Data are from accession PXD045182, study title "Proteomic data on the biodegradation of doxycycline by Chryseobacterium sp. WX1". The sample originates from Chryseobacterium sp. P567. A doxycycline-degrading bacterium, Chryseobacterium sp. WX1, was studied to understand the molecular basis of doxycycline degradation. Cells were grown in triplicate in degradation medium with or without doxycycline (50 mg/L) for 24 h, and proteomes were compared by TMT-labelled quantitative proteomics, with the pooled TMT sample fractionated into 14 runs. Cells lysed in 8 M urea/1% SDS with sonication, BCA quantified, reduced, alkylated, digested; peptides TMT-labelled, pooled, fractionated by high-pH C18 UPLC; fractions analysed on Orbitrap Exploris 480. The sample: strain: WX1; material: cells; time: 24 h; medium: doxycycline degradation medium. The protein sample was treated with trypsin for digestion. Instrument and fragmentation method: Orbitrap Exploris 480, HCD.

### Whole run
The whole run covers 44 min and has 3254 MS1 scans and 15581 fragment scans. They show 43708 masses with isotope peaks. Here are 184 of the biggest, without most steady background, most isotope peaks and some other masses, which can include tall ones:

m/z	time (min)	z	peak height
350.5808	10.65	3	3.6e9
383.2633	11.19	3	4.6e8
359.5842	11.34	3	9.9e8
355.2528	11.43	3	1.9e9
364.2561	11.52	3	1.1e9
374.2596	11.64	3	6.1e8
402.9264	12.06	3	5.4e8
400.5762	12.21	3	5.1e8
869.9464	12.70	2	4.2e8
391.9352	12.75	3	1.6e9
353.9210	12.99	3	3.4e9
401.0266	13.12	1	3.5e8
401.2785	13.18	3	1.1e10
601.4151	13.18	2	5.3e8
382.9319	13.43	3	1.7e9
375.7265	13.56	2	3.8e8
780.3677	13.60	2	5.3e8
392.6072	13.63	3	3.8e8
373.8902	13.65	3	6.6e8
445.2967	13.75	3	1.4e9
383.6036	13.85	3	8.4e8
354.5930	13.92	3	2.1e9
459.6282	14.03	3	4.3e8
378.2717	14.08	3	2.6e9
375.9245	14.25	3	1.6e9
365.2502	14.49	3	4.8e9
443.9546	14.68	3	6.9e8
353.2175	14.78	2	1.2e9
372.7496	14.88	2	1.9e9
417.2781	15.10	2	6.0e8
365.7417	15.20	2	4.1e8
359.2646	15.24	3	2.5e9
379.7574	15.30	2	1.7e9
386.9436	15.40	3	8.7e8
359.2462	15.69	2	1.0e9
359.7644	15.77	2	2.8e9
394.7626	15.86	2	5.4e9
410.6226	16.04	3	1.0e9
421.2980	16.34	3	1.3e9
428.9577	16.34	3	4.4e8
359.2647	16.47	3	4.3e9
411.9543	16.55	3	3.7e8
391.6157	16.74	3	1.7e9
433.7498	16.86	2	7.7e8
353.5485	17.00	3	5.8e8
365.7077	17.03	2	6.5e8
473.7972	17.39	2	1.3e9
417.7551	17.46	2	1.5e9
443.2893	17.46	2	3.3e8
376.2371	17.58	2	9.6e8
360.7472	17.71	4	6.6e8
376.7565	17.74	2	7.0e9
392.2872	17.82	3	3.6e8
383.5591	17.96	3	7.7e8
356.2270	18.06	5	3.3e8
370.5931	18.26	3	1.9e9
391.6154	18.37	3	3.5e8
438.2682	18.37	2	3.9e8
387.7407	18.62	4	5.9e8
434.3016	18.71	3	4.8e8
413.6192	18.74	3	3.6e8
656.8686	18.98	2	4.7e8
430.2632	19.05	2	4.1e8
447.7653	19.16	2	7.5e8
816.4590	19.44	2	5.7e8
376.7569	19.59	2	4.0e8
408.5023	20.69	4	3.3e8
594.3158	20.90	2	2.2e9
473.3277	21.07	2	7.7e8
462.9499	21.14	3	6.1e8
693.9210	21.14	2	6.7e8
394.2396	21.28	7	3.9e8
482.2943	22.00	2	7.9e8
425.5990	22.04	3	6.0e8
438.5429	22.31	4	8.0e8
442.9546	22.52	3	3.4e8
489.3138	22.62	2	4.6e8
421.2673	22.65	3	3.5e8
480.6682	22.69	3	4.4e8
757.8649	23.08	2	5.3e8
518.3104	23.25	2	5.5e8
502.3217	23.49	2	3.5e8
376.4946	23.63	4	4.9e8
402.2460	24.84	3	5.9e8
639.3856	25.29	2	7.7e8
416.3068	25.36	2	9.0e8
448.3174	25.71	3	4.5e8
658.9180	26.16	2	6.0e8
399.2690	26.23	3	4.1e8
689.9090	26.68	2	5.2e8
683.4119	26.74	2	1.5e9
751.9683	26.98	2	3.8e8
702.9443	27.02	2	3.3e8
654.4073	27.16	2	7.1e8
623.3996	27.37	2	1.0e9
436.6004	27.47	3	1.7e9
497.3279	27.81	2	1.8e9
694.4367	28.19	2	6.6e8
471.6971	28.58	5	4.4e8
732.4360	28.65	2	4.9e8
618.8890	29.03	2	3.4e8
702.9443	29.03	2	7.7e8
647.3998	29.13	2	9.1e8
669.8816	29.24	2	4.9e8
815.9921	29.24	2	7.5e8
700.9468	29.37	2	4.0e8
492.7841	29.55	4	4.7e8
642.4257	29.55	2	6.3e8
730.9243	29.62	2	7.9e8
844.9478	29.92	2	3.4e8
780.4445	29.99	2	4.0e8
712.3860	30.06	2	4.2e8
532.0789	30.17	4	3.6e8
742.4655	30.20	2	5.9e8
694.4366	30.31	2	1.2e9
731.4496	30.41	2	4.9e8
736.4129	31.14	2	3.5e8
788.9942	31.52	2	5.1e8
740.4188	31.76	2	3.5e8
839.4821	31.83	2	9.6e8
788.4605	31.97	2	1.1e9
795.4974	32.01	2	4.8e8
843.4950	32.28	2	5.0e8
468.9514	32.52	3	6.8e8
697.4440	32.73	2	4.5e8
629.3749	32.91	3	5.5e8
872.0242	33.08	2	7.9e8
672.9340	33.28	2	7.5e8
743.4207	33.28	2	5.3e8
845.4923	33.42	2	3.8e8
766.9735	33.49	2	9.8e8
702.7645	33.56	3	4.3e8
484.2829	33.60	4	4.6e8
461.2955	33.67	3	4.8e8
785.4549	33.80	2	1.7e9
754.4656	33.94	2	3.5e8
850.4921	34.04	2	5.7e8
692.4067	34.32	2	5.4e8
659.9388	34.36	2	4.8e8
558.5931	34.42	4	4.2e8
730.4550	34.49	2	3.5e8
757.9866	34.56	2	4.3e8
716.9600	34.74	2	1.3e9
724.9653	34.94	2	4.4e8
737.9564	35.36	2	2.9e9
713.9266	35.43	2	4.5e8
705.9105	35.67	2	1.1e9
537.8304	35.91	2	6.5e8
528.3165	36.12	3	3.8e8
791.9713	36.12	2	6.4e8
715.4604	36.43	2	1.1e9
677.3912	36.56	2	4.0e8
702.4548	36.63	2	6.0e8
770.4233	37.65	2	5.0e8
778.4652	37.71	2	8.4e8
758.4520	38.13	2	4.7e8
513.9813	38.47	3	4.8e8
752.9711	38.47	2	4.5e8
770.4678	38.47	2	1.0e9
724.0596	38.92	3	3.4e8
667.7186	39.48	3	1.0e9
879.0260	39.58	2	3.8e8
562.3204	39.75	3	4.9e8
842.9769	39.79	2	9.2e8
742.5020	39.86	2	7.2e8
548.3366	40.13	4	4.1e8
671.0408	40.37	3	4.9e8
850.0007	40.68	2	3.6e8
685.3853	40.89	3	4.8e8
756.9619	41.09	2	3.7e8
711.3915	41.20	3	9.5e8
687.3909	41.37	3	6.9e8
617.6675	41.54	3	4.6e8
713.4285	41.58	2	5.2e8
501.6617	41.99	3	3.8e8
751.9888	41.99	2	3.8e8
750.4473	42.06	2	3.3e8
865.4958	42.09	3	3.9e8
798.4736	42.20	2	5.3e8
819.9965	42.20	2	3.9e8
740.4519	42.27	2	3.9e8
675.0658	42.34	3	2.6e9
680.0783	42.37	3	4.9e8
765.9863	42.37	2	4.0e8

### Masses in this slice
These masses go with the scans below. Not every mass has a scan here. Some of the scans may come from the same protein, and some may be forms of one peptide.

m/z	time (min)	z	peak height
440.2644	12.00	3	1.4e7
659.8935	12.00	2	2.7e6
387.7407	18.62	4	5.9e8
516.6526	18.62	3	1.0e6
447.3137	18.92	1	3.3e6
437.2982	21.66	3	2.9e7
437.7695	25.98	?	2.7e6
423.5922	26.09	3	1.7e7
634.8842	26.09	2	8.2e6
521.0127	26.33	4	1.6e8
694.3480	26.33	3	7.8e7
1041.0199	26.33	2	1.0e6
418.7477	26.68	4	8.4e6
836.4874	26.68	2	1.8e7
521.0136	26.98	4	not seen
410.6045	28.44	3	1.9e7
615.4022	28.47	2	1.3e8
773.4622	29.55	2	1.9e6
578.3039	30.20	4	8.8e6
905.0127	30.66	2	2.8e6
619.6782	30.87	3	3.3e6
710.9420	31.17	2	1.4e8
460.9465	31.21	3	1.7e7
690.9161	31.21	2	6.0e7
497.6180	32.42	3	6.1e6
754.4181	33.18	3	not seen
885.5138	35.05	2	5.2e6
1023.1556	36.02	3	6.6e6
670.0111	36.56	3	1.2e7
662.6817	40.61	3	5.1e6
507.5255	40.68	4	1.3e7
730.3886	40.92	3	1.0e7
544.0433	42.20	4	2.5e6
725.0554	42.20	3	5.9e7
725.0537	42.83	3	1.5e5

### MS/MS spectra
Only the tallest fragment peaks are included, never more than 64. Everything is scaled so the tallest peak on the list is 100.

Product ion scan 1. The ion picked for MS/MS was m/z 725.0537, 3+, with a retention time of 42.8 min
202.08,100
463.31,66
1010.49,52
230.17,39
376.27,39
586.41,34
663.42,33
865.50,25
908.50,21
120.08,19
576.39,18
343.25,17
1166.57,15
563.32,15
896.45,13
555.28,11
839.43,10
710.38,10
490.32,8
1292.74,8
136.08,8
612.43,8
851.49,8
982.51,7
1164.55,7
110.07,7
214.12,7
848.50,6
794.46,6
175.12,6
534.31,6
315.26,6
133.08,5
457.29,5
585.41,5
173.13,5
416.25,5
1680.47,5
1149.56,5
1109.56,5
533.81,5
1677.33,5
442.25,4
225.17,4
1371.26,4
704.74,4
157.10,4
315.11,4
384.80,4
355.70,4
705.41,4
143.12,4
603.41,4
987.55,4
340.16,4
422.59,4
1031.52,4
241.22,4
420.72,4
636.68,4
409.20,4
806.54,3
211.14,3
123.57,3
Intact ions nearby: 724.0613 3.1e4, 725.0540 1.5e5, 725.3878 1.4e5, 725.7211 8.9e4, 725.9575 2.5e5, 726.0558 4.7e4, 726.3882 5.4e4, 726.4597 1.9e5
Peak identities: 376.27 y1; 463.31 y2; 576.39 y3; 663.42 y4; 794.46 y5; 851.49 y6; 908.50 y7; 416.25 b1; 563.32 b2; 710.38 b3; 839.43 b4; 896.45 b5; 1010.49 b6; 1109.56 b7; 1166.57 b8; 1149.56 b8-NH3; 157.10 int VG; 214.12 int NV; 120.08 Imm-F; 230.17 tag ion
First choice: [TMT6plex]-WFFEGNVGVGGMSISK[TMT6plex]
ID confidence: 99%
Protein: Porin family protein (EU348_06480, A0A411DKF3, Chryseobacterium indologenes)

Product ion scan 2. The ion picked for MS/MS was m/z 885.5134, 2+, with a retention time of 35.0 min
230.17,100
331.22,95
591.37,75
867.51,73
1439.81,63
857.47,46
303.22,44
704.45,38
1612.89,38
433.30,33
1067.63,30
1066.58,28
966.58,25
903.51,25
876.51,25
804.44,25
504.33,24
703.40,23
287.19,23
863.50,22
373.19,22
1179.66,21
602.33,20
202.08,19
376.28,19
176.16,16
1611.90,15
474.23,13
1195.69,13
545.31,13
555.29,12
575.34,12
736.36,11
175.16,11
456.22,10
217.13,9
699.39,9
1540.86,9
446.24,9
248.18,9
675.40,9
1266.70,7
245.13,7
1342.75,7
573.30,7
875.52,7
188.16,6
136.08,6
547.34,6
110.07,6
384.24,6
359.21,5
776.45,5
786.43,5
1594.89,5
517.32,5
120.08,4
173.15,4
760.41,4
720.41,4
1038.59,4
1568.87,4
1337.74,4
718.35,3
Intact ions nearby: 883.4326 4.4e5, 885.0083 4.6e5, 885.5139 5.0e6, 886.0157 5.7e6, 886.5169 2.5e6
Peak identities: 376.28 y1; 433.30 y2; 504.33 y3; 591.37 y4; 704.45 y5; 867.51 y6; 966.58 y7; 1067.63 y8; 1195.69 y9; 1342.75 y10; 1439.81 y11; 720.41 y11++; 331.22 b1; 575.34 b3; 703.40 b4; 804.44 b5; 903.51 b6; 1066.58 b7; 1179.66 b8; 1266.70 b9; 1337.74 b10; 786.43 b5-H2O; 303.22 a1; 547.34 a3; 675.40 a4; 776.45 a5; 875.52 a6; 1038.59 a7; 876.51 p-H2O++; 217.13 int PF-CO; 245.13 int PF; 373.19 int PFQ; 474.23 int PFQT; 573.30 int PFQTV; 736.36 int PFQTVY; 120.08 Imm-F; 136.08 Imm-Y; 230.17 tag ion
First choice: [TMT6plex]-TPFQTVYISAGK[TMT6plex]
ID confidence: 99%
Protein: DEAD/DEAH box helicase (EU348_08635, A0A411DLK8, Chryseobacterium indologenes)

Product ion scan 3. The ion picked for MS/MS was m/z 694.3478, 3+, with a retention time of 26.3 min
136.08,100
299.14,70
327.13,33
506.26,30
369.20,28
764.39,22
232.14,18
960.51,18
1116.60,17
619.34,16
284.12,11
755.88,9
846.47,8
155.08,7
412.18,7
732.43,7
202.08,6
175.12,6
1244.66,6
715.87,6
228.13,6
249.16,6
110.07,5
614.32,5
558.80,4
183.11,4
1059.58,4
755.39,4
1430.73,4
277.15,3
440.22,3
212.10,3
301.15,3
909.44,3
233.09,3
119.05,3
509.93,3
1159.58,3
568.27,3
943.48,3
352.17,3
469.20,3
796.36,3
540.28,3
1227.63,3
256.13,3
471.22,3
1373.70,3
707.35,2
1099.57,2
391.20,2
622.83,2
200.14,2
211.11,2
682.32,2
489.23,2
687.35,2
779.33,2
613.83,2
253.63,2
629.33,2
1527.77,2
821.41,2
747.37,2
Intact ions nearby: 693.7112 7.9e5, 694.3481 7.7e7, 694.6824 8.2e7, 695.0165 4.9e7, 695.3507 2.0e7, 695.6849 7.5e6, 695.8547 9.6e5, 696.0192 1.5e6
Peak identities: 175.12 y1; 232.14 y2; 369.20 y3; 506.26 y4; 253.63 y4++; 619.34 y5; 732.43 y6; 846.47 y7; 960.51 y8; 1059.58 y9; 1116.60 y10; 558.80 y10++; 1244.66 y11; 622.83 y11++; 1373.70 y12; 687.35 y12++; 1430.73 y13; 715.87 y13++; 1527.77 y14; 764.39 y14++; 821.41 y15++; 327.13 b2; 440.22 b3; 352.17 y3-NH3; 489.23 y4-NH3; 943.48 y8-NH3; 1099.57 y10-NH3; 1227.63 y11-NH3; 614.32 y11-NH3++; 707.35 y13-NH3++; 755.39 y14-H2O++; 755.88 y14-NH3++; 299.14 a2; 155.08 int PG; 200.14 int LN-CO; 212.10 int NP; 228.13 int LN; 249.16 int YL-CO; 277.15 int YL; 284.12 int PGE; 391.20 int YLN; 412.18 int PGEQ; 469.20 int PGEQG; 568.27 int PGEQGV; 110.07 Imm-H; 136.08 Imm-Y
First choice: YYLNPGEQGVNNLLHHGR
ID confidence: 99%
Protein: Porin family protein (EU348_06480, A0A411DKF3, Chryseobacterium indologenes)

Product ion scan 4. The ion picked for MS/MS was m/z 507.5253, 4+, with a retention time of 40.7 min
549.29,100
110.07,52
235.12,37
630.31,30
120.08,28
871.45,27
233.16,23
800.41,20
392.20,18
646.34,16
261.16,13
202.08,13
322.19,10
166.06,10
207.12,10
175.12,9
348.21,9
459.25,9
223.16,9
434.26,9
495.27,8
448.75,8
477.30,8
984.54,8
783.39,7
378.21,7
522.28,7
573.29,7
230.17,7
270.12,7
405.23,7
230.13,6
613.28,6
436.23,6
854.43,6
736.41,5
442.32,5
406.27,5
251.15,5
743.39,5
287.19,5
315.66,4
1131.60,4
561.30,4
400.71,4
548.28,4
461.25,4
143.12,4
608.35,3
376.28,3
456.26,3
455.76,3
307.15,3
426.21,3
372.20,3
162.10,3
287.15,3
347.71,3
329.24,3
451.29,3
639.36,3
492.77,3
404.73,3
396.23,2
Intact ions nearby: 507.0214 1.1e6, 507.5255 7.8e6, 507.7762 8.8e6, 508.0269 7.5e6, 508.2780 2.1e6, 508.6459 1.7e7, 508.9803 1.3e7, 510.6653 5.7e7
Peak identities: 175.12 y1; 322.19 y2; 459.25 y3; 230.13 y3++; 573.29 y4; 287.15 y4++; 630.31 y5; 315.66 y5++; 743.39 y6; 372.20 y6++; 800.41 y7; 400.71 y7++; 871.45 y8; 436.23 y8++; 984.54 y9; 492.77 y9++; 1131.60 y10; 461.25 y12+++; 287.19 b1; 434.26 b2; 549.29 b3; 646.34 b4; 783.39 b5; 392.20 b5++; 448.75 b6++; 522.28 b7++; 613.28 y5-NH3; 307.15 y5-NH3++; 854.43 y8-NH3; 406.27 a2; 207.12 int PH-CO; 223.16 int HI-CO; 233.16 int IF-CO; 235.12 int PH; 251.15 int HI; 261.16 int IF; 348.21 int PHI; 495.27 int PHIF; 608.35 int PHIFI; 110.07 Imm-H; 120.08 Imm-F; 230.17 tag ion
First choice: [TMT6plex]-GFDPHIFIAGLGNHFR
ID confidence: 99%
Protein: DNA polymerase III subunit gamma/tau (dnaX, A0A411DT99, Chryseobacterium indologenes)

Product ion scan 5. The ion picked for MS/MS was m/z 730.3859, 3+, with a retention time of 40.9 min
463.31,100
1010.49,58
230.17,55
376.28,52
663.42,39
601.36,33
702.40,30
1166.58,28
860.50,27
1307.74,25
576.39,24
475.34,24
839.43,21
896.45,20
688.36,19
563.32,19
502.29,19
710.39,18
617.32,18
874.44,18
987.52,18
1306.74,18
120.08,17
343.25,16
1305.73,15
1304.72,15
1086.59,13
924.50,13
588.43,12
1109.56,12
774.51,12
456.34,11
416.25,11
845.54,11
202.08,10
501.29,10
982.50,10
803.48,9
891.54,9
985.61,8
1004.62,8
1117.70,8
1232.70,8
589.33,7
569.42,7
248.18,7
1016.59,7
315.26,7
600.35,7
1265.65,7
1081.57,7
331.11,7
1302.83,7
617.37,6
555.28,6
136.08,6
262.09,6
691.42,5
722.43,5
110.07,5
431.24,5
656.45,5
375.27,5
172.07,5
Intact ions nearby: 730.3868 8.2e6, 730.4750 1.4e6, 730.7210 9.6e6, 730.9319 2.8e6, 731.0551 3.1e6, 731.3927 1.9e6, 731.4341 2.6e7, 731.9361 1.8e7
Relative to scan 1, this peptide measures about 16.00 Da heavier. The peaks in common include scan 1's b5, b6, b7, b8, y1, y2, y3 and y4. Shifted by that mass: that scan's y7 to 924.50.
Peak identities: 376.28 y1; 463.31 y2; 576.39 y3; 663.42 y4; 924.50 y7; 416.25 b1; 563.32 b2; 710.39 b3; 839.43 b4; 896.45 b5; 1010.49 b6; 1109.56 b7; 1166.58 b8; 1265.65 b9; 803.48 y6-CH4SO; 860.50 y7-CH4SO; 1016.59 y9-CH4SO; 982.50 a6; 1081.57 a7; 172.07 int GN; 262.09 int GGM[Oxidation]; 120.08 Imm-F; 230.17 tag ion
First choice: [TMT6plex]-WFFEGNVGVGGM[Oxidation]SISK[TMT6plex]
ID confidence: 99%
Protein: Porin family protein (EU348_06480, A0A411DKF3, Chryseobacterium indologenes)

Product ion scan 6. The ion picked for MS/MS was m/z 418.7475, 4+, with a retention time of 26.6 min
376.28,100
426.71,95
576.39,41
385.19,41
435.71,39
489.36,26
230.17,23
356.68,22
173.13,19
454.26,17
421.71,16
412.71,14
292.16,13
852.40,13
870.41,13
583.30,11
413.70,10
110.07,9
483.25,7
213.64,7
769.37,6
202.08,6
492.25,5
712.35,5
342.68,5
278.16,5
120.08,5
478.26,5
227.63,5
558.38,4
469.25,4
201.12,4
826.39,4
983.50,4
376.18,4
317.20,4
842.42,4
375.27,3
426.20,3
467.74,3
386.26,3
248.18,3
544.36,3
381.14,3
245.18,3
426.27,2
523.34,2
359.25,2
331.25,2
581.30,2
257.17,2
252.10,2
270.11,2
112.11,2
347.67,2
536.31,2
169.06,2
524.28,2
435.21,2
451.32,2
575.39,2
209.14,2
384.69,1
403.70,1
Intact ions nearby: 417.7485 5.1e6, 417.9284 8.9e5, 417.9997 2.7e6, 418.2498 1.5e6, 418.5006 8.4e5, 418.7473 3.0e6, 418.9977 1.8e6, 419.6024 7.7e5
Peak identities: 376.28 y1; 489.36 y2; 245.18 y2++; 576.39 y3; 317.20 b1; 454.26 b2; 227.63 b2++; 583.30 b3; 292.16 b3++; 712.35 b4; 356.68 b4++; 769.37 b5; 385.19 b5++; 870.41 b6; 435.71 b6++; 983.50 b7; 492.25 b7++; 359.25 y1-NH3; 558.38 y3-H2O; 347.67 b4-H2O++; 376.18 b5-H2O++; 852.40 b6-H2O; 426.71 b6-H2O++; 483.25 b7-H2O++; 426.27 a2; 842.42 a6; 173.13 int IS-CO; 201.12 int IS; 110.07 Imm-H; 230.17 tag ion
First choice: [TMT6plex]-SHEEGTLISLK[TMT6plex]
ID confidence: 99%
Protein: a variant or close relative of Uncharacterized protein (EG352_09730, A0A1Z3W3N2, Chryseobacterium indologenes)

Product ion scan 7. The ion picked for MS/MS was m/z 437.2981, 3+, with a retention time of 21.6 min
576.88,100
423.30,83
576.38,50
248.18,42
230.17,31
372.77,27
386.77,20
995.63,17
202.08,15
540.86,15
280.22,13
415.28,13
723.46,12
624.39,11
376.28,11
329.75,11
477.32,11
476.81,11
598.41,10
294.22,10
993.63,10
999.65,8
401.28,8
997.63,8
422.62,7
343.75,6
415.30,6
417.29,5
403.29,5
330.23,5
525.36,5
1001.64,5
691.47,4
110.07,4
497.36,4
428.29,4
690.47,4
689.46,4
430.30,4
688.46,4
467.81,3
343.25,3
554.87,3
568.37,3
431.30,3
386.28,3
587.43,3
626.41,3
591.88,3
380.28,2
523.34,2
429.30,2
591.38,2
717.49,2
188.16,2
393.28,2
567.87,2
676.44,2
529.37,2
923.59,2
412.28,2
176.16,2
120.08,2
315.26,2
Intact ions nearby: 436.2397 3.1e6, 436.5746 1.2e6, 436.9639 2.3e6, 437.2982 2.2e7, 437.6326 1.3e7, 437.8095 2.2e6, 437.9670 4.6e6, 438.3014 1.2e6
Peak identities: none made
First choice: unidentified

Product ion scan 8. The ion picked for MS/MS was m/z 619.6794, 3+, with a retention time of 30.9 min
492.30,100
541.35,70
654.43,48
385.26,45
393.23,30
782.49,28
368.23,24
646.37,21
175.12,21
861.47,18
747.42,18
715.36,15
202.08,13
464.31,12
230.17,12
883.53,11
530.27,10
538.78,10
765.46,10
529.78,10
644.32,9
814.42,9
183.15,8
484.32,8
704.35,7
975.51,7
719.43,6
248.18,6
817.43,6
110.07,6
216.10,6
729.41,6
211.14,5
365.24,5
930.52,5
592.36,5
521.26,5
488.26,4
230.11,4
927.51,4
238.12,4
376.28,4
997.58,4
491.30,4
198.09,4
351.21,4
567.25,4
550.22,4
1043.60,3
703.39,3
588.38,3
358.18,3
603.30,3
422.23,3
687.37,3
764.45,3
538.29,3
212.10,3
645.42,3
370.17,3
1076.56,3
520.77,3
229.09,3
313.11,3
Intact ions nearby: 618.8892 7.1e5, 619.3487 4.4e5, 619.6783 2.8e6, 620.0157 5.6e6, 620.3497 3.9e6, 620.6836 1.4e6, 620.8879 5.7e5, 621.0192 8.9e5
Peak identities: 175.12 y1; 603.30 y4; 704.35 y5; 817.43 y6; 930.52 y7; 1043.60 y8; 530.27 b3; 644.32 b4; 715.36 b5; 814.42 b6; 927.51 b7; 687.37 a5; 110.07 Imm-H; 230.17 tag ion
First choice: [TMT6plex]-NEGNAVLLITHYQR
ID confidence: 90%
Protein: Fe-S cluster assembly ATPase SufC (sufC, A0A411DRM2, Chryseobacterium indologenes)

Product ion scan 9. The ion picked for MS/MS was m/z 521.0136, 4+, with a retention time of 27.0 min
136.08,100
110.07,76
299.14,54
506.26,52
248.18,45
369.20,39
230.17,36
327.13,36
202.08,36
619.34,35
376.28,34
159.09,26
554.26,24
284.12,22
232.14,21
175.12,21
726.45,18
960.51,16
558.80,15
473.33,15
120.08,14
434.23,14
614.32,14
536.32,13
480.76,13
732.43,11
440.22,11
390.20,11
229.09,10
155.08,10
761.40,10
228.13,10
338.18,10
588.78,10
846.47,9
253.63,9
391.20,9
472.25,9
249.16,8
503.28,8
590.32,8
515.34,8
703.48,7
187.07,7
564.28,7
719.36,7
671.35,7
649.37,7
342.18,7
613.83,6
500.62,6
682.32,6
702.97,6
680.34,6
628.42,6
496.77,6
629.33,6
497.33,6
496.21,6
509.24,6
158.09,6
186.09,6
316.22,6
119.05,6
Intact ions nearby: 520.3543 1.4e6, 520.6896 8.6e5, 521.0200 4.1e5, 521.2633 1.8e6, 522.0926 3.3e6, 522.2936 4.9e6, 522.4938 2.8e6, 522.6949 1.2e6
Same neutral mass as scan 3, at another charge. Recurring here: that scan's y3, y4, y4++, y5, y6, y7, y8 and y10++.
Peak identities: 175.12 y1; 232.14 y2; 369.20 y3; 506.26 y4; 253.63 y4++; 619.34 y5; 732.43 y6; 846.47 y7; 960.51 y8; 480.76 y8++; 558.80 y10++; 327.13 b2; 440.22 b3; 554.26 b4; 158.09 y1-NH3; 472.25 y8-NH3++; 614.32 y11-NH3++; 299.14 a2; 155.08 int PG; 186.09 int QG; 187.07 int GE; 228.13 int LN; 229.09 int NN; 284.12 int PGE; 342.18 int NNL; 391.20 int YLN; 110.07 Imm-H; 136.08 Imm-Y
First choice: YYLNPGEQGVNNLLHHGR
ID confidence: 99%
Protein: Porin family protein (EU348_06480, A0A411DKF3, Chryseobacterium indologenes)

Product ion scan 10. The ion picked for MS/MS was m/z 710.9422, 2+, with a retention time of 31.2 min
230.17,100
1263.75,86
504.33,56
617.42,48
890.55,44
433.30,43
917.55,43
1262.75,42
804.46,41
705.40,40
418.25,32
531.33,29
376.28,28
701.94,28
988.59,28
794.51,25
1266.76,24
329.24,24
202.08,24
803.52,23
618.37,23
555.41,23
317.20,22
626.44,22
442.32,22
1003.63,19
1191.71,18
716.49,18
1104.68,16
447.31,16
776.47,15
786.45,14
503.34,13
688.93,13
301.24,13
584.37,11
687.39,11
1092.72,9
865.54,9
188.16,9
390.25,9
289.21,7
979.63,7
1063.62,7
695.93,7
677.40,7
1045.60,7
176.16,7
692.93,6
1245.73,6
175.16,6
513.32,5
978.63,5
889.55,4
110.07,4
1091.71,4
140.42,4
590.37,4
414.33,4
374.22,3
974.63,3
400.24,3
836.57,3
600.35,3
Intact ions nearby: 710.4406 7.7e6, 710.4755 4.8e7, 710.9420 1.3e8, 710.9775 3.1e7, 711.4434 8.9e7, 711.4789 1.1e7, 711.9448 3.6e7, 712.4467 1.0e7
Peak identities: 376.28 y1; 433.30 y2; 504.33 y3; 617.42 y4; 716.49 y5; 803.52 y6; 890.55 y7; 1003.63 y8; 1104.68 y9; 317.20 b1; 418.25 b2; 531.33 b3; 618.37 b4; 705.40 b5; 804.46 b6; 917.55 b7; 988.59 b8; 400.24 b2-H2O; 513.32 b3-H2O; 600.35 b4-H2O; 687.39 b5-H2O; 786.45 b6-H2O; 289.21 a1; 390.25 a2; 503.34 a3; 590.37 a4; 677.40 a5; 776.47 a6; 889.55 a7; 701.94 p-H2O++; 230.17 tag ion
First choice: [TMT6plex]-STLSSVIAGK[TMT6plex]
ID confidence: 99%
Protein: Fe-S cluster assembly ATPase SufC (sufC, A0A411DRM2, Chryseobacterium indologenes)

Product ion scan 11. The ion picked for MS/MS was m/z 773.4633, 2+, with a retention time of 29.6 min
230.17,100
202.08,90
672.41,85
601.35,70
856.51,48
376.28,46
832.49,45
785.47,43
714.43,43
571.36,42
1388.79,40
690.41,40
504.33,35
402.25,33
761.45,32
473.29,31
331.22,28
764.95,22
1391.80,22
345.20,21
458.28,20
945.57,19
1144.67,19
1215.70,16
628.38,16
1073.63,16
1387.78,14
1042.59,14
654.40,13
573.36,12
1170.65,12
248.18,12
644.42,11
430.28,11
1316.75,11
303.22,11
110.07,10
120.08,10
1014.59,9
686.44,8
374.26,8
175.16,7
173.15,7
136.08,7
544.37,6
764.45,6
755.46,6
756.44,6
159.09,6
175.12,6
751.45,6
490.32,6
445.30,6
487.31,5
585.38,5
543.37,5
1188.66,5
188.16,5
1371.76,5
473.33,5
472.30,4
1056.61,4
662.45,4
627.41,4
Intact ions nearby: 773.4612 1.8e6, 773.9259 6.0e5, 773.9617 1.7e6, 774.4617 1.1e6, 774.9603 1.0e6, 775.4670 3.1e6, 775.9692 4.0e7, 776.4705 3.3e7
Peak identities: 376.28 y1; 504.33 y2; 690.41 y3; 761.45 y4; 832.49 y5; 945.57 y6; 1073.63 y7; 1144.67 y8; 1215.70 y9; 331.22 b1; 402.25 b2; 473.29 b3; 601.35 b4; 714.43 b5; 785.47 b6; 856.51 b7; 1042.59 b8; 1170.65 b9; 487.31 y2-NH3; 1056.61 y7-NH3; 303.22 a1; 374.26 a2; 445.30 a3; 573.36 a4; 686.44 a5; 1014.59 a8; 764.45 p-H2O++; 764.95 p-NH3++; 159.09 Imm-W; 230.17 tag ion
First choice: [TMT6plex]-TAAQIAAWQK[TMT6plex]
ID confidence: 99%
Protein: Alpha-amlyase (EU348_09385, A0A411DLZ1, Chryseobacterium indologenes)

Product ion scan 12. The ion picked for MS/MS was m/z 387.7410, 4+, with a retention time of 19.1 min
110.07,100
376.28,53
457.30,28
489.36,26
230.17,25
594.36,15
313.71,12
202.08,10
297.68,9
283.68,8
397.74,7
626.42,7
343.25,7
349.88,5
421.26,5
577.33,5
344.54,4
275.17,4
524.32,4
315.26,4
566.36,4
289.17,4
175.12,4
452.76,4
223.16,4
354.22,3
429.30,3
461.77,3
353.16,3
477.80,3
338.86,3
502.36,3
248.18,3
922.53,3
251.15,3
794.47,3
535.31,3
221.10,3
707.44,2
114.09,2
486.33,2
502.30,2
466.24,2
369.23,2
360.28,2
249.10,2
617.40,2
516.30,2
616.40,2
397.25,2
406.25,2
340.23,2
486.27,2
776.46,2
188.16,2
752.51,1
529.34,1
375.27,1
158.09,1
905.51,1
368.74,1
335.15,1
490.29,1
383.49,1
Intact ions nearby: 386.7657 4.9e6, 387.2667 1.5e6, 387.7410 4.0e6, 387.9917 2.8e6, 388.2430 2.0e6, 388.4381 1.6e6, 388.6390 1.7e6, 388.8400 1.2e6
Peak identities: 376.28 y1; 489.36 y2; 626.42 y3; 313.71 y3++; 421.26 y5++; 477.80 y6++; 343.25 b1; 457.30 b2; 594.36 b3; 297.68 b3++; 707.44 b4; 354.22 b4++; 794.47 b5; 397.74 b5++; 922.53 b6; 461.77 b6++; 369.23 y4-NH3++; 577.33 b3-NH3; 289.17 b3-NH3++; 776.46 b5-H2O; 905.51 b6-NH3; 452.76 b6-H2O++; 315.26 a1; 429.30 a2; 566.36 a3; 383.49 p-NH3++++; 223.16 int HL-CO; 251.15 int HL; 335.15 int SQH-H2O; 353.16 int SQH; 466.24 int HLSQ; 110.07 Imm-H; 230.17 tag ion
First choice: [TMT6plex]-INHLSQHLK[TMT6plex]
ID confidence: 99%
Protein: Small ribosomal subunit protein uS15 (rpsO, A0A411DQR4, Chryseobacterium indologenes)

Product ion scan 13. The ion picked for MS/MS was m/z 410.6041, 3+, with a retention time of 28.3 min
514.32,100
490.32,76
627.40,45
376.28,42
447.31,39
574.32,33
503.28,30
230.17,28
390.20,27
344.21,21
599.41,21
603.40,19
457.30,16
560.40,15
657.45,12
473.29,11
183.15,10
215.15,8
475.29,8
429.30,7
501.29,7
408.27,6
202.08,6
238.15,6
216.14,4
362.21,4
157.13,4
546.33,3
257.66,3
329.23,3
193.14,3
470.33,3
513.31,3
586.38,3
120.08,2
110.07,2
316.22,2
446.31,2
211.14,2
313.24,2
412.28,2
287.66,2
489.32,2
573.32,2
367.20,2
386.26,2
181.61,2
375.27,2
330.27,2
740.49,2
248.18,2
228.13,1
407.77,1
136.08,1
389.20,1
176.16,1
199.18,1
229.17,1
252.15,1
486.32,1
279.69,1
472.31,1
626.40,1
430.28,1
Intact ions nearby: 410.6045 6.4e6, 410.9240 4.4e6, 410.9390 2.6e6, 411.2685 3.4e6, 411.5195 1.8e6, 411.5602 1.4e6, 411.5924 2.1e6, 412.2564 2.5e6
Peak identities: 376.28 y1; 490.32 y2; 603.40 y3; 344.21 b1; 457.30 b2; 514.32 b3; 627.40 b4; 740.49 b5; 472.31 y2-H2O; 473.29 y2-NH3; 586.38 y3-NH3; 316.22 a1; 429.30 a2; 486.32 a3; 599.41 a4; 228.13 int IN; 230.17 tag ion
First choice: [TMT6plex]-NIGIINK[TMT6plex]
ID confidence: 95%
Also possible: [TMT6plex]-NIGILNK[TMT6plex] 5%
Mass alone cannot separate the I and L versions.
Protein: GTP cyclohydrolase-2 (ribA, A0A411DSF4, Chryseobacterium indologenes)

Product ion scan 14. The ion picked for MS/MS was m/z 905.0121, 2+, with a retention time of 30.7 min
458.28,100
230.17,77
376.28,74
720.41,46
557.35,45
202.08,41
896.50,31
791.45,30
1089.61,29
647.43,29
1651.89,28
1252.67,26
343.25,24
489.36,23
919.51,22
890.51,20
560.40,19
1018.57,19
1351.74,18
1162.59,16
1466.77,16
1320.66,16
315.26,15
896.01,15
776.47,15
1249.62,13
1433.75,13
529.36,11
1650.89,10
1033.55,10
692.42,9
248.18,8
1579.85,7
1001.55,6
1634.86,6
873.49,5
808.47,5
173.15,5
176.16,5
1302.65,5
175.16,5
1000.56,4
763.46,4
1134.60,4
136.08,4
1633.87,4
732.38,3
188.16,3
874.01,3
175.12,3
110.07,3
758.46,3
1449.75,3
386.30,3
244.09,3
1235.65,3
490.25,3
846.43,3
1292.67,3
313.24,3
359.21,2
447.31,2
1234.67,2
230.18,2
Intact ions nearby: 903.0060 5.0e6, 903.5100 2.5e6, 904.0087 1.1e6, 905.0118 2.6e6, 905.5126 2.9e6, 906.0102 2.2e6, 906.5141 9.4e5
Peak identities: 376.28 y1; 489.36 y2; 560.40 y3; 647.43 y4; 776.47 y5; 890.51 y6; 1018.57 y7; 1089.61 y8; 1252.67 y9; 1351.74 y10; 1466.77 y11; 343.25 b1; 458.28 b2; 557.35 b3; 720.41 b4; 791.45 b5; 919.51 b6; 1033.55 b7; 1162.59 b8; 1249.62 b9; 1320.66 b10; 1433.75 b11; 758.46 y5-H2O; 873.49 y6-NH3; 1000.56 y7-H2O; 1001.55 y7-NH3; 1234.67 y9-H2O; 1235.65 y9-NH3; 1449.75 y11-NH3; 1302.65 b10-H2O; 315.26 a1; 529.36 a3; 692.42 a4; 763.46 a5; 1134.60 a8; 1292.67 a10; 896.01 p-H2O++; 896.50 p-NH3++; 244.09 int NE; 136.08 Imm-Y; 230.17 tag ion
First choice: [TMT6plex]-LDVYAQNESAIK[TMT6plex]
ID confidence: 99%
Protein: GNAT family N-acetyltransferase (EU348_01385, A0A411DHX5, Chryseobacterium indologenes)

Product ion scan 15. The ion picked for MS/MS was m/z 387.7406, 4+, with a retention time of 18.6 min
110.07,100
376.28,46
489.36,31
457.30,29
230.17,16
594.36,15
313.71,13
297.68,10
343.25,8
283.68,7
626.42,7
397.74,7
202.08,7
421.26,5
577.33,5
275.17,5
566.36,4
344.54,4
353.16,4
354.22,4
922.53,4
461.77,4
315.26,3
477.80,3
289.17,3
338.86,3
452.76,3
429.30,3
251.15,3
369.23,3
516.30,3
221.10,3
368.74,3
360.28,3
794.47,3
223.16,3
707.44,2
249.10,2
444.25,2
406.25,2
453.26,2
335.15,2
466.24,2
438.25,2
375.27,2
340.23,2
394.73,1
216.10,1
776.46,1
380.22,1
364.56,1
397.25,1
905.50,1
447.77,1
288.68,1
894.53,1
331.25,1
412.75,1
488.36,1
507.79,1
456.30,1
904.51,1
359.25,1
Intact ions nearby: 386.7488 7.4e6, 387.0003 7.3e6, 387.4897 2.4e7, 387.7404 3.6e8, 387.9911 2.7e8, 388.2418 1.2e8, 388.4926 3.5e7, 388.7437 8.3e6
The same precursor as scan 12. Shared peaks include that scan's b6, b6++, y1, y2, y3, y3++, y5++ and y6++.
Peak identities: 376.28 y1; 489.36 y2; 626.42 y3; 313.71 y3++; 421.26 y5++; 477.80 y6++; 364.56 y7+++; 343.25 b1; 457.30 b2; 594.36 b3; 297.68 b3++; 707.44 b4; 354.22 b4++; 794.47 b5; 397.74 b5++; 922.53 b6; 461.77 b6++; 359.25 y1-NH3; 369.23 y4-NH3++; 412.75 y5-NH3++; 577.33 b3-NH3; 288.68 b3-H2O++; 289.17 b3-NH3++; 776.46 b5-H2O; 904.51 b6-H2O; 905.50 b6-NH3; 452.76 b6-H2O++; 453.26 b6-NH3++; 315.26 a1; 429.30 a2; 566.36 a3; 894.53 a6; 216.10 int SQ; 223.16 int HL-CO; 251.15 int HL; 335.15 int SQH-H2O; 353.16 int SQH; 466.24 int HLSQ; 110.07 Imm-H; 230.17 tag ion
First choice: [TMT6plex]-INHLSQHLK[TMT6plex]
ID confidence: 99%
Protein: Small ribosomal subunit protein uS15 (rpsO, A0A411DQR4, Chryseobacterium indologenes)

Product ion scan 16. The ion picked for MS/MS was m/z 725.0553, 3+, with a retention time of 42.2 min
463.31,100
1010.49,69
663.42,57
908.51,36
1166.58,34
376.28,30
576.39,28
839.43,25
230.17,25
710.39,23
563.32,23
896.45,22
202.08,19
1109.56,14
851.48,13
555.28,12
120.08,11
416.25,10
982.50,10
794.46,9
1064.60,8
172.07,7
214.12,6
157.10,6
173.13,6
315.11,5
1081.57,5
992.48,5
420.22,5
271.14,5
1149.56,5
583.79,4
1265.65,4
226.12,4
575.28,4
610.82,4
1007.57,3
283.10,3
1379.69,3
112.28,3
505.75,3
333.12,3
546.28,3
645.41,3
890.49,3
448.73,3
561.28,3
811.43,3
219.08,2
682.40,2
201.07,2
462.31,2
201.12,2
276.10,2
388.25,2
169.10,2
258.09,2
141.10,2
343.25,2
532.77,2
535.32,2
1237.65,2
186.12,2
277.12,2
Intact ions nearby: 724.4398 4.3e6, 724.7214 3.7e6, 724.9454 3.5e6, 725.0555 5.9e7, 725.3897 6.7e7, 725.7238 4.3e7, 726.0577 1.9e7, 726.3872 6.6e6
Same precursor as scan 1. Recurring here: that scan's b8, y1, y2, y3, y4, y5, y6 and y7.
Peak identities: 376.28 y1; 463.31 y2; 576.39 y3; 663.42 y4; 794.46 y5; 851.48 y6; 908.51 y7; 1007.57 y8; 1064.60 y9; 416.25 b1; 563.32 b2; 710.39 b3; 839.43 b4; 896.45 b5; 1010.49 b6; 1109.56 b7; 1166.58 b8; 1265.65 b9; 1379.69 b11; 645.41 y4-H2O; 890.49 y7-H2O; 992.48 b6-H2O; 1149.56 b8-NH3; 388.25 a1; 535.32 a2; 811.43 a4; 982.50 a6; 1081.57 a7; 1237.65 a9; 157.10 int VG; 172.07 int GN; 173.13 int SI-CO; 186.12 int NV-CO; 201.07 int MS-H2O; 201.12 int SI; 214.12 int NV; 219.08 int MS; 258.09 int GMS-H2O; 271.14 int GNV; 276.10 int GMS; 277.12 int FE; 333.12 int GGMS; 120.08 Imm-F; 230.17 tag ion
First choice: [TMT6plex]-WFFEGNVGVGGMSISK[TMT6plex]
ID confidence: 99%
Protein: Porin family protein (EU348_06480, A0A411DKF3, Chryseobacterium indologenes)

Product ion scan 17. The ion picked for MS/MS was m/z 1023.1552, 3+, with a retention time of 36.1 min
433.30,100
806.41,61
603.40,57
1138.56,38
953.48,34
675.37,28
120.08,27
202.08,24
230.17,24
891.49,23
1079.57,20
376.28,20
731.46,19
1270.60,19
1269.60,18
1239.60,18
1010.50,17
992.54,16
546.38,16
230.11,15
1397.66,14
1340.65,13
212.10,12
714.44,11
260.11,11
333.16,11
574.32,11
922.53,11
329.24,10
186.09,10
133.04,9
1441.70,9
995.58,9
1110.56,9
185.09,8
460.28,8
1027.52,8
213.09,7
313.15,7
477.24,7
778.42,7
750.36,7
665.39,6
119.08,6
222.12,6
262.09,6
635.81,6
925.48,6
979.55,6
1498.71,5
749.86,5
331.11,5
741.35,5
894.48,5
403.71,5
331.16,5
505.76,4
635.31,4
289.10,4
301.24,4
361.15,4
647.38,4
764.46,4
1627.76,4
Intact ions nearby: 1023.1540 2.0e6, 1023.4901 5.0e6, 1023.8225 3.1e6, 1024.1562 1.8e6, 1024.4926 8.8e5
Peak identities: 376.28 y1; 433.30 y2; 546.38 y3; 603.40 y4; 731.46 y5; 891.49 y6; 992.54 y7; 1079.57 y8; 1239.60 y9; 1340.65 y10; 1441.70 y11; 329.24 b1; 460.28 b2; 574.32 b3; 675.37 b4; 806.41 b5; 953.48 b6; 1010.50 b7; 1138.56 b8; 1269.60 b9; 1397.66 b10; 1498.71 b11; 714.44 y5-NH3; 301.24 a1; 647.38 a4; 778.42 a5; 925.48 a6; 1110.56 a8; 186.09 int GQ; 212.10 int QT-H2O; 230.11 int QT; 260.11 int QM; 262.09 int TC[Carbamidomethyl]; 289.10 int C[Carbamidomethyl]Q; 313.15 int TQT-H2O; 331.16 int TQT; 333.16 int FGQ; 361.15 int MQT; 120.08 Imm-F; 133.04 Imm-C(cam); 230.17 tag ion; 1270.60 b9 M+1
First choice: [TMT6plex]-VMNTMFGQMQTQTTC[Carbamidomethyl]STC[Carbamidomethyl]QGIGK[TMT6plex]
ID confidence: 99%
Protein: Chaperone protein DnaJ (dnaJ, A0A1Z3VXR9, Chryseobacterium indologenes)

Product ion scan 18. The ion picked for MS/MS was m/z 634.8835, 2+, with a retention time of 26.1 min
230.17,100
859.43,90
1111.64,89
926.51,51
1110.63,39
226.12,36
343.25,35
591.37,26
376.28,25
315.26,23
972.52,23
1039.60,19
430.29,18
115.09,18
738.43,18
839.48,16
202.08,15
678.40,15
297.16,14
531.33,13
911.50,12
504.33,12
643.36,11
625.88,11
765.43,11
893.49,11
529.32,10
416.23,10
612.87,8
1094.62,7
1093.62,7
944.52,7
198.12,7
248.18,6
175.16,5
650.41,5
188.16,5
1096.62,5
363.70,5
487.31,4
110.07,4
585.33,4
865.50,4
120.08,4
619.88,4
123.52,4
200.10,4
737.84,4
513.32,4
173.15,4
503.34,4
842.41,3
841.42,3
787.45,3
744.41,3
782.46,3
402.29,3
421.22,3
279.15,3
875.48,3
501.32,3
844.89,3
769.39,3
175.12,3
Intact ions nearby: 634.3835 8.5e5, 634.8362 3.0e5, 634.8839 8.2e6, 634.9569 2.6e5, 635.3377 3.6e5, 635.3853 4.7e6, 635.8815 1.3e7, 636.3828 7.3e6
Peak identities: 376.28 y1; 504.33 y2; 591.37 y3; 738.43 y4; 839.48 y5; 926.51 y6; 343.25 b1; 430.29 b2; 531.33 b3; 678.40 b4; 765.43 b5; 893.49 b6; 487.31 y2-NH3; 513.32 b3-H2O; 875.48 b6-H2O; 315.26 a1; 402.29 a2; 503.34 a3; 650.41 a4; 865.50 a6; 625.88 p-H2O++; 120.08 Imm-F; 230.17 tag ion
First choice: [TMT6plex]-LSTFSQK[TMT6plex]
ID confidence: 95%
Protein: DNA polymerase III subunit gamma/tau (dnaX, A0A411DT99, Chryseobacterium indologenes)

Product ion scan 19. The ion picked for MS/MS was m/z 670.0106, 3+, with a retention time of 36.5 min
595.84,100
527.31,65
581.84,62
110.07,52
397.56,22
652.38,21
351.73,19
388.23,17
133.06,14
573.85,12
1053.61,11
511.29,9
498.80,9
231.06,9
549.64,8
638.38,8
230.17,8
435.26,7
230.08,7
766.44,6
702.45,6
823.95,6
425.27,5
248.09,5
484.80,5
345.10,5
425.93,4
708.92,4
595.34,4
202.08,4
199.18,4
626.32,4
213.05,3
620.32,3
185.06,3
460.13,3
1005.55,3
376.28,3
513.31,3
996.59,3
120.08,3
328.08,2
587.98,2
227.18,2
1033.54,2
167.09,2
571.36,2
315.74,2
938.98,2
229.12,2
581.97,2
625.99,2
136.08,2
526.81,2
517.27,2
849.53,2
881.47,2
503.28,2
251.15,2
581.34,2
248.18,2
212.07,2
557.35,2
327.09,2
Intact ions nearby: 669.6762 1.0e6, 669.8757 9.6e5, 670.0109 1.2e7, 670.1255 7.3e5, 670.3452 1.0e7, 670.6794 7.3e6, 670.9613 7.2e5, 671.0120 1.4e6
Peak identities: 133.06 y1; 248.09 y2; 702.45 b2; 351.73 b2++; 849.53 b3; 425.27 b3++; 996.59 b4; 498.80 b4++; 1053.61 b5; 527.31 b5++; 595.84 b6++; 652.38 b7++; 708.92 b8++; 766.44 b9++; 823.95 b10++; 230.08 y2-H2O; 231.06 y2-NH3; 345.10 y3-NH3; 460.13 y4-NH3; 199.18 int LL-CO; 227.18 int LL; 229.12 int LD; 251.15 int HL; 110.07 Imm-H; 120.08 Imm-F; 230.17 tag ion
First choice: [TMT6plex]-K[TMT6plex]DFFGHLLDDNDN
ID confidence: 99%
Protein: GTP cyclohydrolase-2 (ribA, A0A411DSF4, Chryseobacterium indologenes)

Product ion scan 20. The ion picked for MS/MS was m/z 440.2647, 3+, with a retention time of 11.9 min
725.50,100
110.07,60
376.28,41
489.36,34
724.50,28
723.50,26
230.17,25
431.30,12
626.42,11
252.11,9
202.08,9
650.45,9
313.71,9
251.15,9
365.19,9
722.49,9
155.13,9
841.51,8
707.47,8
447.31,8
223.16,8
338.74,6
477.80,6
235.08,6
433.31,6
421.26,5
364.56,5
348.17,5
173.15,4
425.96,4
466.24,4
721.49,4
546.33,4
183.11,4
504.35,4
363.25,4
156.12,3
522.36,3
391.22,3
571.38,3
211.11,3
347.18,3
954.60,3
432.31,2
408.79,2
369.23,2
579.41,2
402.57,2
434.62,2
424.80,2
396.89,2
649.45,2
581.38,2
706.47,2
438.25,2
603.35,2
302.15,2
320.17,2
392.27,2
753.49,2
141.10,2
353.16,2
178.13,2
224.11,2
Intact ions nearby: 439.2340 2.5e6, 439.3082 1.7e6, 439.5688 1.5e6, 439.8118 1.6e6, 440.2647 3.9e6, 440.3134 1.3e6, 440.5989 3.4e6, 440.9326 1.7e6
Compared with scan 15, this peptide measures about 229.16 Da lighter. Recurring here: that scan's y1, y2, y3, y3++, y5++, y6++ and y7+++. Moved by the same mass: that scan's b3 to 365.19.
Peak identities: 376.28 y1; 489.36 y2; 626.42 y3; 313.71 y3++; 841.51 y5; 421.26 y5++; 954.60 y6; 477.80 y6++; 546.33 y7++; 364.56 y7+++; 603.35 y8++; 402.57 y8+++; 365.19 b3; 369.23 y4-NH3++; 211.11 b2-NH3; 348.17 b3-NH3; 353.16 int SQH; 466.24 int HLSQ; 110.07 Imm-H; 230.17 tag ion
First choice: INHLSQHLK[TMT6plex]
ID confidence: 99%
Protein: Small ribosomal subunit protein uS15 (rpsO, A0A411DQR4, Chryseobacterium indologenes)

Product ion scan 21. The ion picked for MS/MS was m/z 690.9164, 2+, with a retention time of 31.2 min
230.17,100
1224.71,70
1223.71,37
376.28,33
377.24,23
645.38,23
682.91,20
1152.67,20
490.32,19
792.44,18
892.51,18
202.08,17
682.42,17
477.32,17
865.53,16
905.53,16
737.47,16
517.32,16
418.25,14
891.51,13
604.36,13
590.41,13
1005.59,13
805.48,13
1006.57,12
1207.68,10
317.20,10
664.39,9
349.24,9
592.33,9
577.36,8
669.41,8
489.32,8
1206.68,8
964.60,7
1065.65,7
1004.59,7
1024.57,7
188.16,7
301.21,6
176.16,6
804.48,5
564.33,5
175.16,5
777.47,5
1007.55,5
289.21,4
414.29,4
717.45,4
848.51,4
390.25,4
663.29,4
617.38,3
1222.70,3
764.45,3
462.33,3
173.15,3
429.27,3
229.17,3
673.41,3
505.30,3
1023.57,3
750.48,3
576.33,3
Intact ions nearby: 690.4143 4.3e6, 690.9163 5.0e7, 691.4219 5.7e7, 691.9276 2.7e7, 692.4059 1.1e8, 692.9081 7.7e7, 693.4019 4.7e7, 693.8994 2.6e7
Peak identities: 376.28 y1; 604.36 y3; 717.45 y4; 804.48 y5; 1004.59 y7; 377.24 b1; 490.32 b2; 577.36 b3; 664.39 b4; 777.47 b5; 891.51 b6; 349.24 a1; 462.33 a2; 230.17 tag ion
First choice: [TMT6plex]-FLSSINNK[TMT6plex]
ID confidence: 99%
Protein: DUF3822 family protein (EU348_14050, A0A411DPE7, Chryseobacterium indologenes)

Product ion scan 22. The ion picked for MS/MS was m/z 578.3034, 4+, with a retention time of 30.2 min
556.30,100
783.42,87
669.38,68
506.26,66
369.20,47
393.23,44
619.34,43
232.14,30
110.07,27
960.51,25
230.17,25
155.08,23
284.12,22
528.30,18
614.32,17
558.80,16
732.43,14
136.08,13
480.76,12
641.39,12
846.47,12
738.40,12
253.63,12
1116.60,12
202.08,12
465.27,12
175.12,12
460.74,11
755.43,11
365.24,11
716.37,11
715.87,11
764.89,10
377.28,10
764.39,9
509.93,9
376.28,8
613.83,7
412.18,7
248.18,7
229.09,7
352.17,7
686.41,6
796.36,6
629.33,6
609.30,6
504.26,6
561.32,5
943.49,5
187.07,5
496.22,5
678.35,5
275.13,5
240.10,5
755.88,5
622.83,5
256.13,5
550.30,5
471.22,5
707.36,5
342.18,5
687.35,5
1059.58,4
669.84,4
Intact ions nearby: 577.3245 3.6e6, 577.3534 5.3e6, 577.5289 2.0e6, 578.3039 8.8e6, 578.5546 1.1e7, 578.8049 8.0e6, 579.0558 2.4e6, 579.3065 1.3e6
Against scan 9, the neutral mass is about 229.16 Da heavier. Recurring here: scan 9's y4, y4++, y5, y6, y7, y8, y8++ and y10++. Shifted by that mass: that scan's b2 to 556.30, b3 to 669.38, b4 to 783.42.
Peak identities: 175.12 y1; 232.14 y2; 369.20 y3; 506.26 y4; 253.63 y4++; 619.34 y5; 732.43 y6; 846.47 y7; 960.51 y8; 480.76 y8++; 1059.58 y9; 1116.60 y10; 558.80 y10++; 622.83 y11++; 687.35 y12++; 715.87 y13++; 764.39 y14++; 509.93 y14+++; 393.23 b1; 556.30 b2; 669.38 b3; 783.42 b4; 352.17 y3-NH3; 943.49 y8-NH3; 550.30 y10-NH3++; 614.32 y11-NH3++; 678.35 y12-H2O++; 707.36 y13-NH3++; 755.88 y14-NH3++; 365.24 a1; 528.30 a2; 641.39 a3; 755.43 a4; 155.08 int PG; 187.07 int GE; 229.09 int NN; 275.13 int HH; 284.12 int PGE; 342.18 int NNL; 412.18 int PGEQ; 110.07 Imm-H; 136.08 Imm-Y; 230.17 tag ion; 716.37 y13++ M+1; 764.89 y14++ M+1
First choice: [TMT6plex]-YYLNPGEQGVNNLLHHGR
ID confidence: 99%
Protein: Porin family protein (EU348_06480, A0A411DKF3, Chryseobacterium indologenes)

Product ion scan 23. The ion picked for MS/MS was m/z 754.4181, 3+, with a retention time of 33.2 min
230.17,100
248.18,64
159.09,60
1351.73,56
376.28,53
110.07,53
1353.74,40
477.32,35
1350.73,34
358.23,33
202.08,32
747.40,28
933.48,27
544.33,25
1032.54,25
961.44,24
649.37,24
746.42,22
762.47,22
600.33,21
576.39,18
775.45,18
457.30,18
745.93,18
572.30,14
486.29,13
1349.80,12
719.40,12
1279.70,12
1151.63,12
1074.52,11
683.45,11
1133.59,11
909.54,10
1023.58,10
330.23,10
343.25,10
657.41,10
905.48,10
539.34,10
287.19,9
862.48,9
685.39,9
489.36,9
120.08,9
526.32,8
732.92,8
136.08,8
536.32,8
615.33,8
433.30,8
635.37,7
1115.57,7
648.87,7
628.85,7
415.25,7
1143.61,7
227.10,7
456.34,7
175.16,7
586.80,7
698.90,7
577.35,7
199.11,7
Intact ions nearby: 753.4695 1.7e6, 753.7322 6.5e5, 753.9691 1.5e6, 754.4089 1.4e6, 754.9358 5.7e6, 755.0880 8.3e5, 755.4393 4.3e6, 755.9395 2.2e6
Peak identities: 376.28 y1; 433.30 y2; 577.35 y4; 775.45 y6; 862.48 y7; 961.44 b7; 1074.52 b8; 230.17 tag ion
First choice: [TMT6plex]-ASENNTDIVLLSPTGSGK[TMT6plex]
ID confidence: 75%
Protein: DEAD/DEAH box helicase (EU348_08635, A0A411DLK8, Chryseobacterium indologenes), if the peptide is right

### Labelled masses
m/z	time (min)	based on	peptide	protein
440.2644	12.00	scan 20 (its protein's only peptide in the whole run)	INHLSQHLK[TMT6plex]	rpsO (rests on one peptide)
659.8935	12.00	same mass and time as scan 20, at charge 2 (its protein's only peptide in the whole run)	INHLSQHLK[TMT6plex]	rpsO (rests on one peptide)
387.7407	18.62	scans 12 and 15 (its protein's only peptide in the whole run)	[TMT6plex]-INHLSQHLK[TMT6plex]	rpsO (rests on one peptide)
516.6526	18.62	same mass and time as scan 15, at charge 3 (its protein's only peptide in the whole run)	[TMT6plex]-INHLSQHLK[TMT6plex]	rpsO (rests on one peptide)
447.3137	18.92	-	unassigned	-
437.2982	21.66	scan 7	unassigned	-
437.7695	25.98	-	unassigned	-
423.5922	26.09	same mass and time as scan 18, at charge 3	[TMT6plex]-LSTFSQK[TMT6plex]	dnaX
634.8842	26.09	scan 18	[TMT6plex]-LSTFSQK[TMT6plex]	dnaX
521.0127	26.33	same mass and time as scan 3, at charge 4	YYLNPGEQGVNNLLHHGR	Porin family protein (A0A411DKF3)
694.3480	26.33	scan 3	YYLNPGEQGVNNLLHHGR	Porin family protein (A0A411DKF3)
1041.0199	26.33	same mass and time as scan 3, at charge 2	YYLNPGEQGVNNLLHHGR	Porin family protein (A0A411DKF3)
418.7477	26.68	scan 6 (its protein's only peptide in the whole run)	[TMT6plex]-SHEEGTLISLK[TMT6plex]	a variant or close relative of Uncharacterized protein (A0A1Z3W3N2) (rests on one peptide)
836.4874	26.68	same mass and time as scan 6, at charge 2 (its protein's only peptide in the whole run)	[TMT6plex]-SHEEGTLISLK[TMT6plex]	a variant or close relative of Uncharacterized protein (A0A1Z3W3N2) (rests on one peptide)
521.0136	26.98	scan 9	YYLNPGEQGVNNLLHHGR	Porin family protein (A0A411DKF3)
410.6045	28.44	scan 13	[TMT6plex]-NIGIINK[TMT6plex]	ribA
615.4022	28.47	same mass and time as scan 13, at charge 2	[TMT6plex]-NIGIINK[TMT6plex]	ribA
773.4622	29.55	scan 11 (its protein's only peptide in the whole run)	[TMT6plex]-TAAQIAAWQK[TMT6plex]	Alpha-amlyase (A0A411DLZ1) (rests on one peptide)
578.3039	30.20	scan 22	[TMT6plex]-YYLNPGEQGVNNLLHHGR	Porin family protein (A0A411DKF3)
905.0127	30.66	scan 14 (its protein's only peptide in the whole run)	[TMT6plex]-LDVYAQNESAIK[TMT6plex]	GNAT family N-acetyltransferase (A0A411DHX5) (rests on one peptide)
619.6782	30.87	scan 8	[TMT6plex]-NEGNAVLLITHYQR	sufC
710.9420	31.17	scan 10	[TMT6plex]-STLSSVIAGK[TMT6plex]	sufC
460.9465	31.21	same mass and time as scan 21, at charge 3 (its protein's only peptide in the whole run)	[TMT6plex]-FLSSINNK[TMT6plex]	DUF3822 family protein (A0A411DPE7) (rests on one peptide)
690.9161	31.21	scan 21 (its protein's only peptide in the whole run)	[TMT6plex]-FLSSINNK[TMT6plex]	DUF3822 family protein (A0A411DPE7) (rests on one peptide)
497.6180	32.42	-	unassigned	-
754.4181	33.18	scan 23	[TMT6plex]-ASENNTDIVLLSPTGSGK[TMT6plex] (uncertain)	DEAD/DEAH box helicase (A0A411DLK8), if the peptide is right
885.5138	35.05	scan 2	[TMT6plex]-TPFQTVYISAGK[TMT6plex]	DEAD/DEAH box helicase (A0A411DLK8)
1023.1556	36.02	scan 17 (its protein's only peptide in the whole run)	[TMT6plex]-VMNTMFGQMQTQTTC[Carbamidomethyl]STC[Carbamidomethyl]QGIGK[TMT6plex]	dnaJ (rests on one peptide)
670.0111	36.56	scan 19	[TMT6plex]-K[TMT6plex]DFFGHLLDDNDN	ribA
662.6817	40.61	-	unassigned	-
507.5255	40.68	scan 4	[TMT6plex]-GFDPHIFIAGLGNHFR	dnaX
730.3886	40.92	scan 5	[TMT6plex]-WFFEGNVGVGGM[Oxidation]SISK[TMT6plex]	Porin family protein (A0A411DKF3)
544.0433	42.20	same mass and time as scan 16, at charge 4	[TMT6plex]-WFFEGNVGVGGMSISK[TMT6plex]	Porin family protein (A0A411DKF3)
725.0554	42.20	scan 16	[TMT6plex]-WFFEGNVGVGGMSISK[TMT6plex]	Porin family protein (A0A411DKF3)
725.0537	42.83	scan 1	[TMT6plex]-WFFEGNVGVGGMSISK[TMT6plex]	Porin family protein (A0A411DKF3)

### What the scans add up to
- Scans 1, 3, 5, 9, 16 and 22: 2 peptides of Porin family protein (EU348_06480, A0A411DKF3, Chryseobacterium indologenes). These scans cover residues 93-126 of its 196 residues.
- Scans 4 and 18: 2 peptides of DNA polymerase III subunit gamma/tau (dnaX, A0A411DT99, Chryseobacterium indologenes). These scans cover residues 213-219 and 264-279 of its 361 residues.
- Scans 8 and 10: 2 peptides of Fe-S cluster assembly ATPase SufC (sufC, A0A411DRM2, Chryseobacterium indologenes). These scans cover residues 42-51 and 194-207 of its 247 residues.
- Scans 13 and 19: 2 peptides of GTP cyclohydrolase-2 (ribA, A0A411DSF4, Chryseobacterium indologenes). These scans cover residues 94-100 and 186-198 of its 198 residues.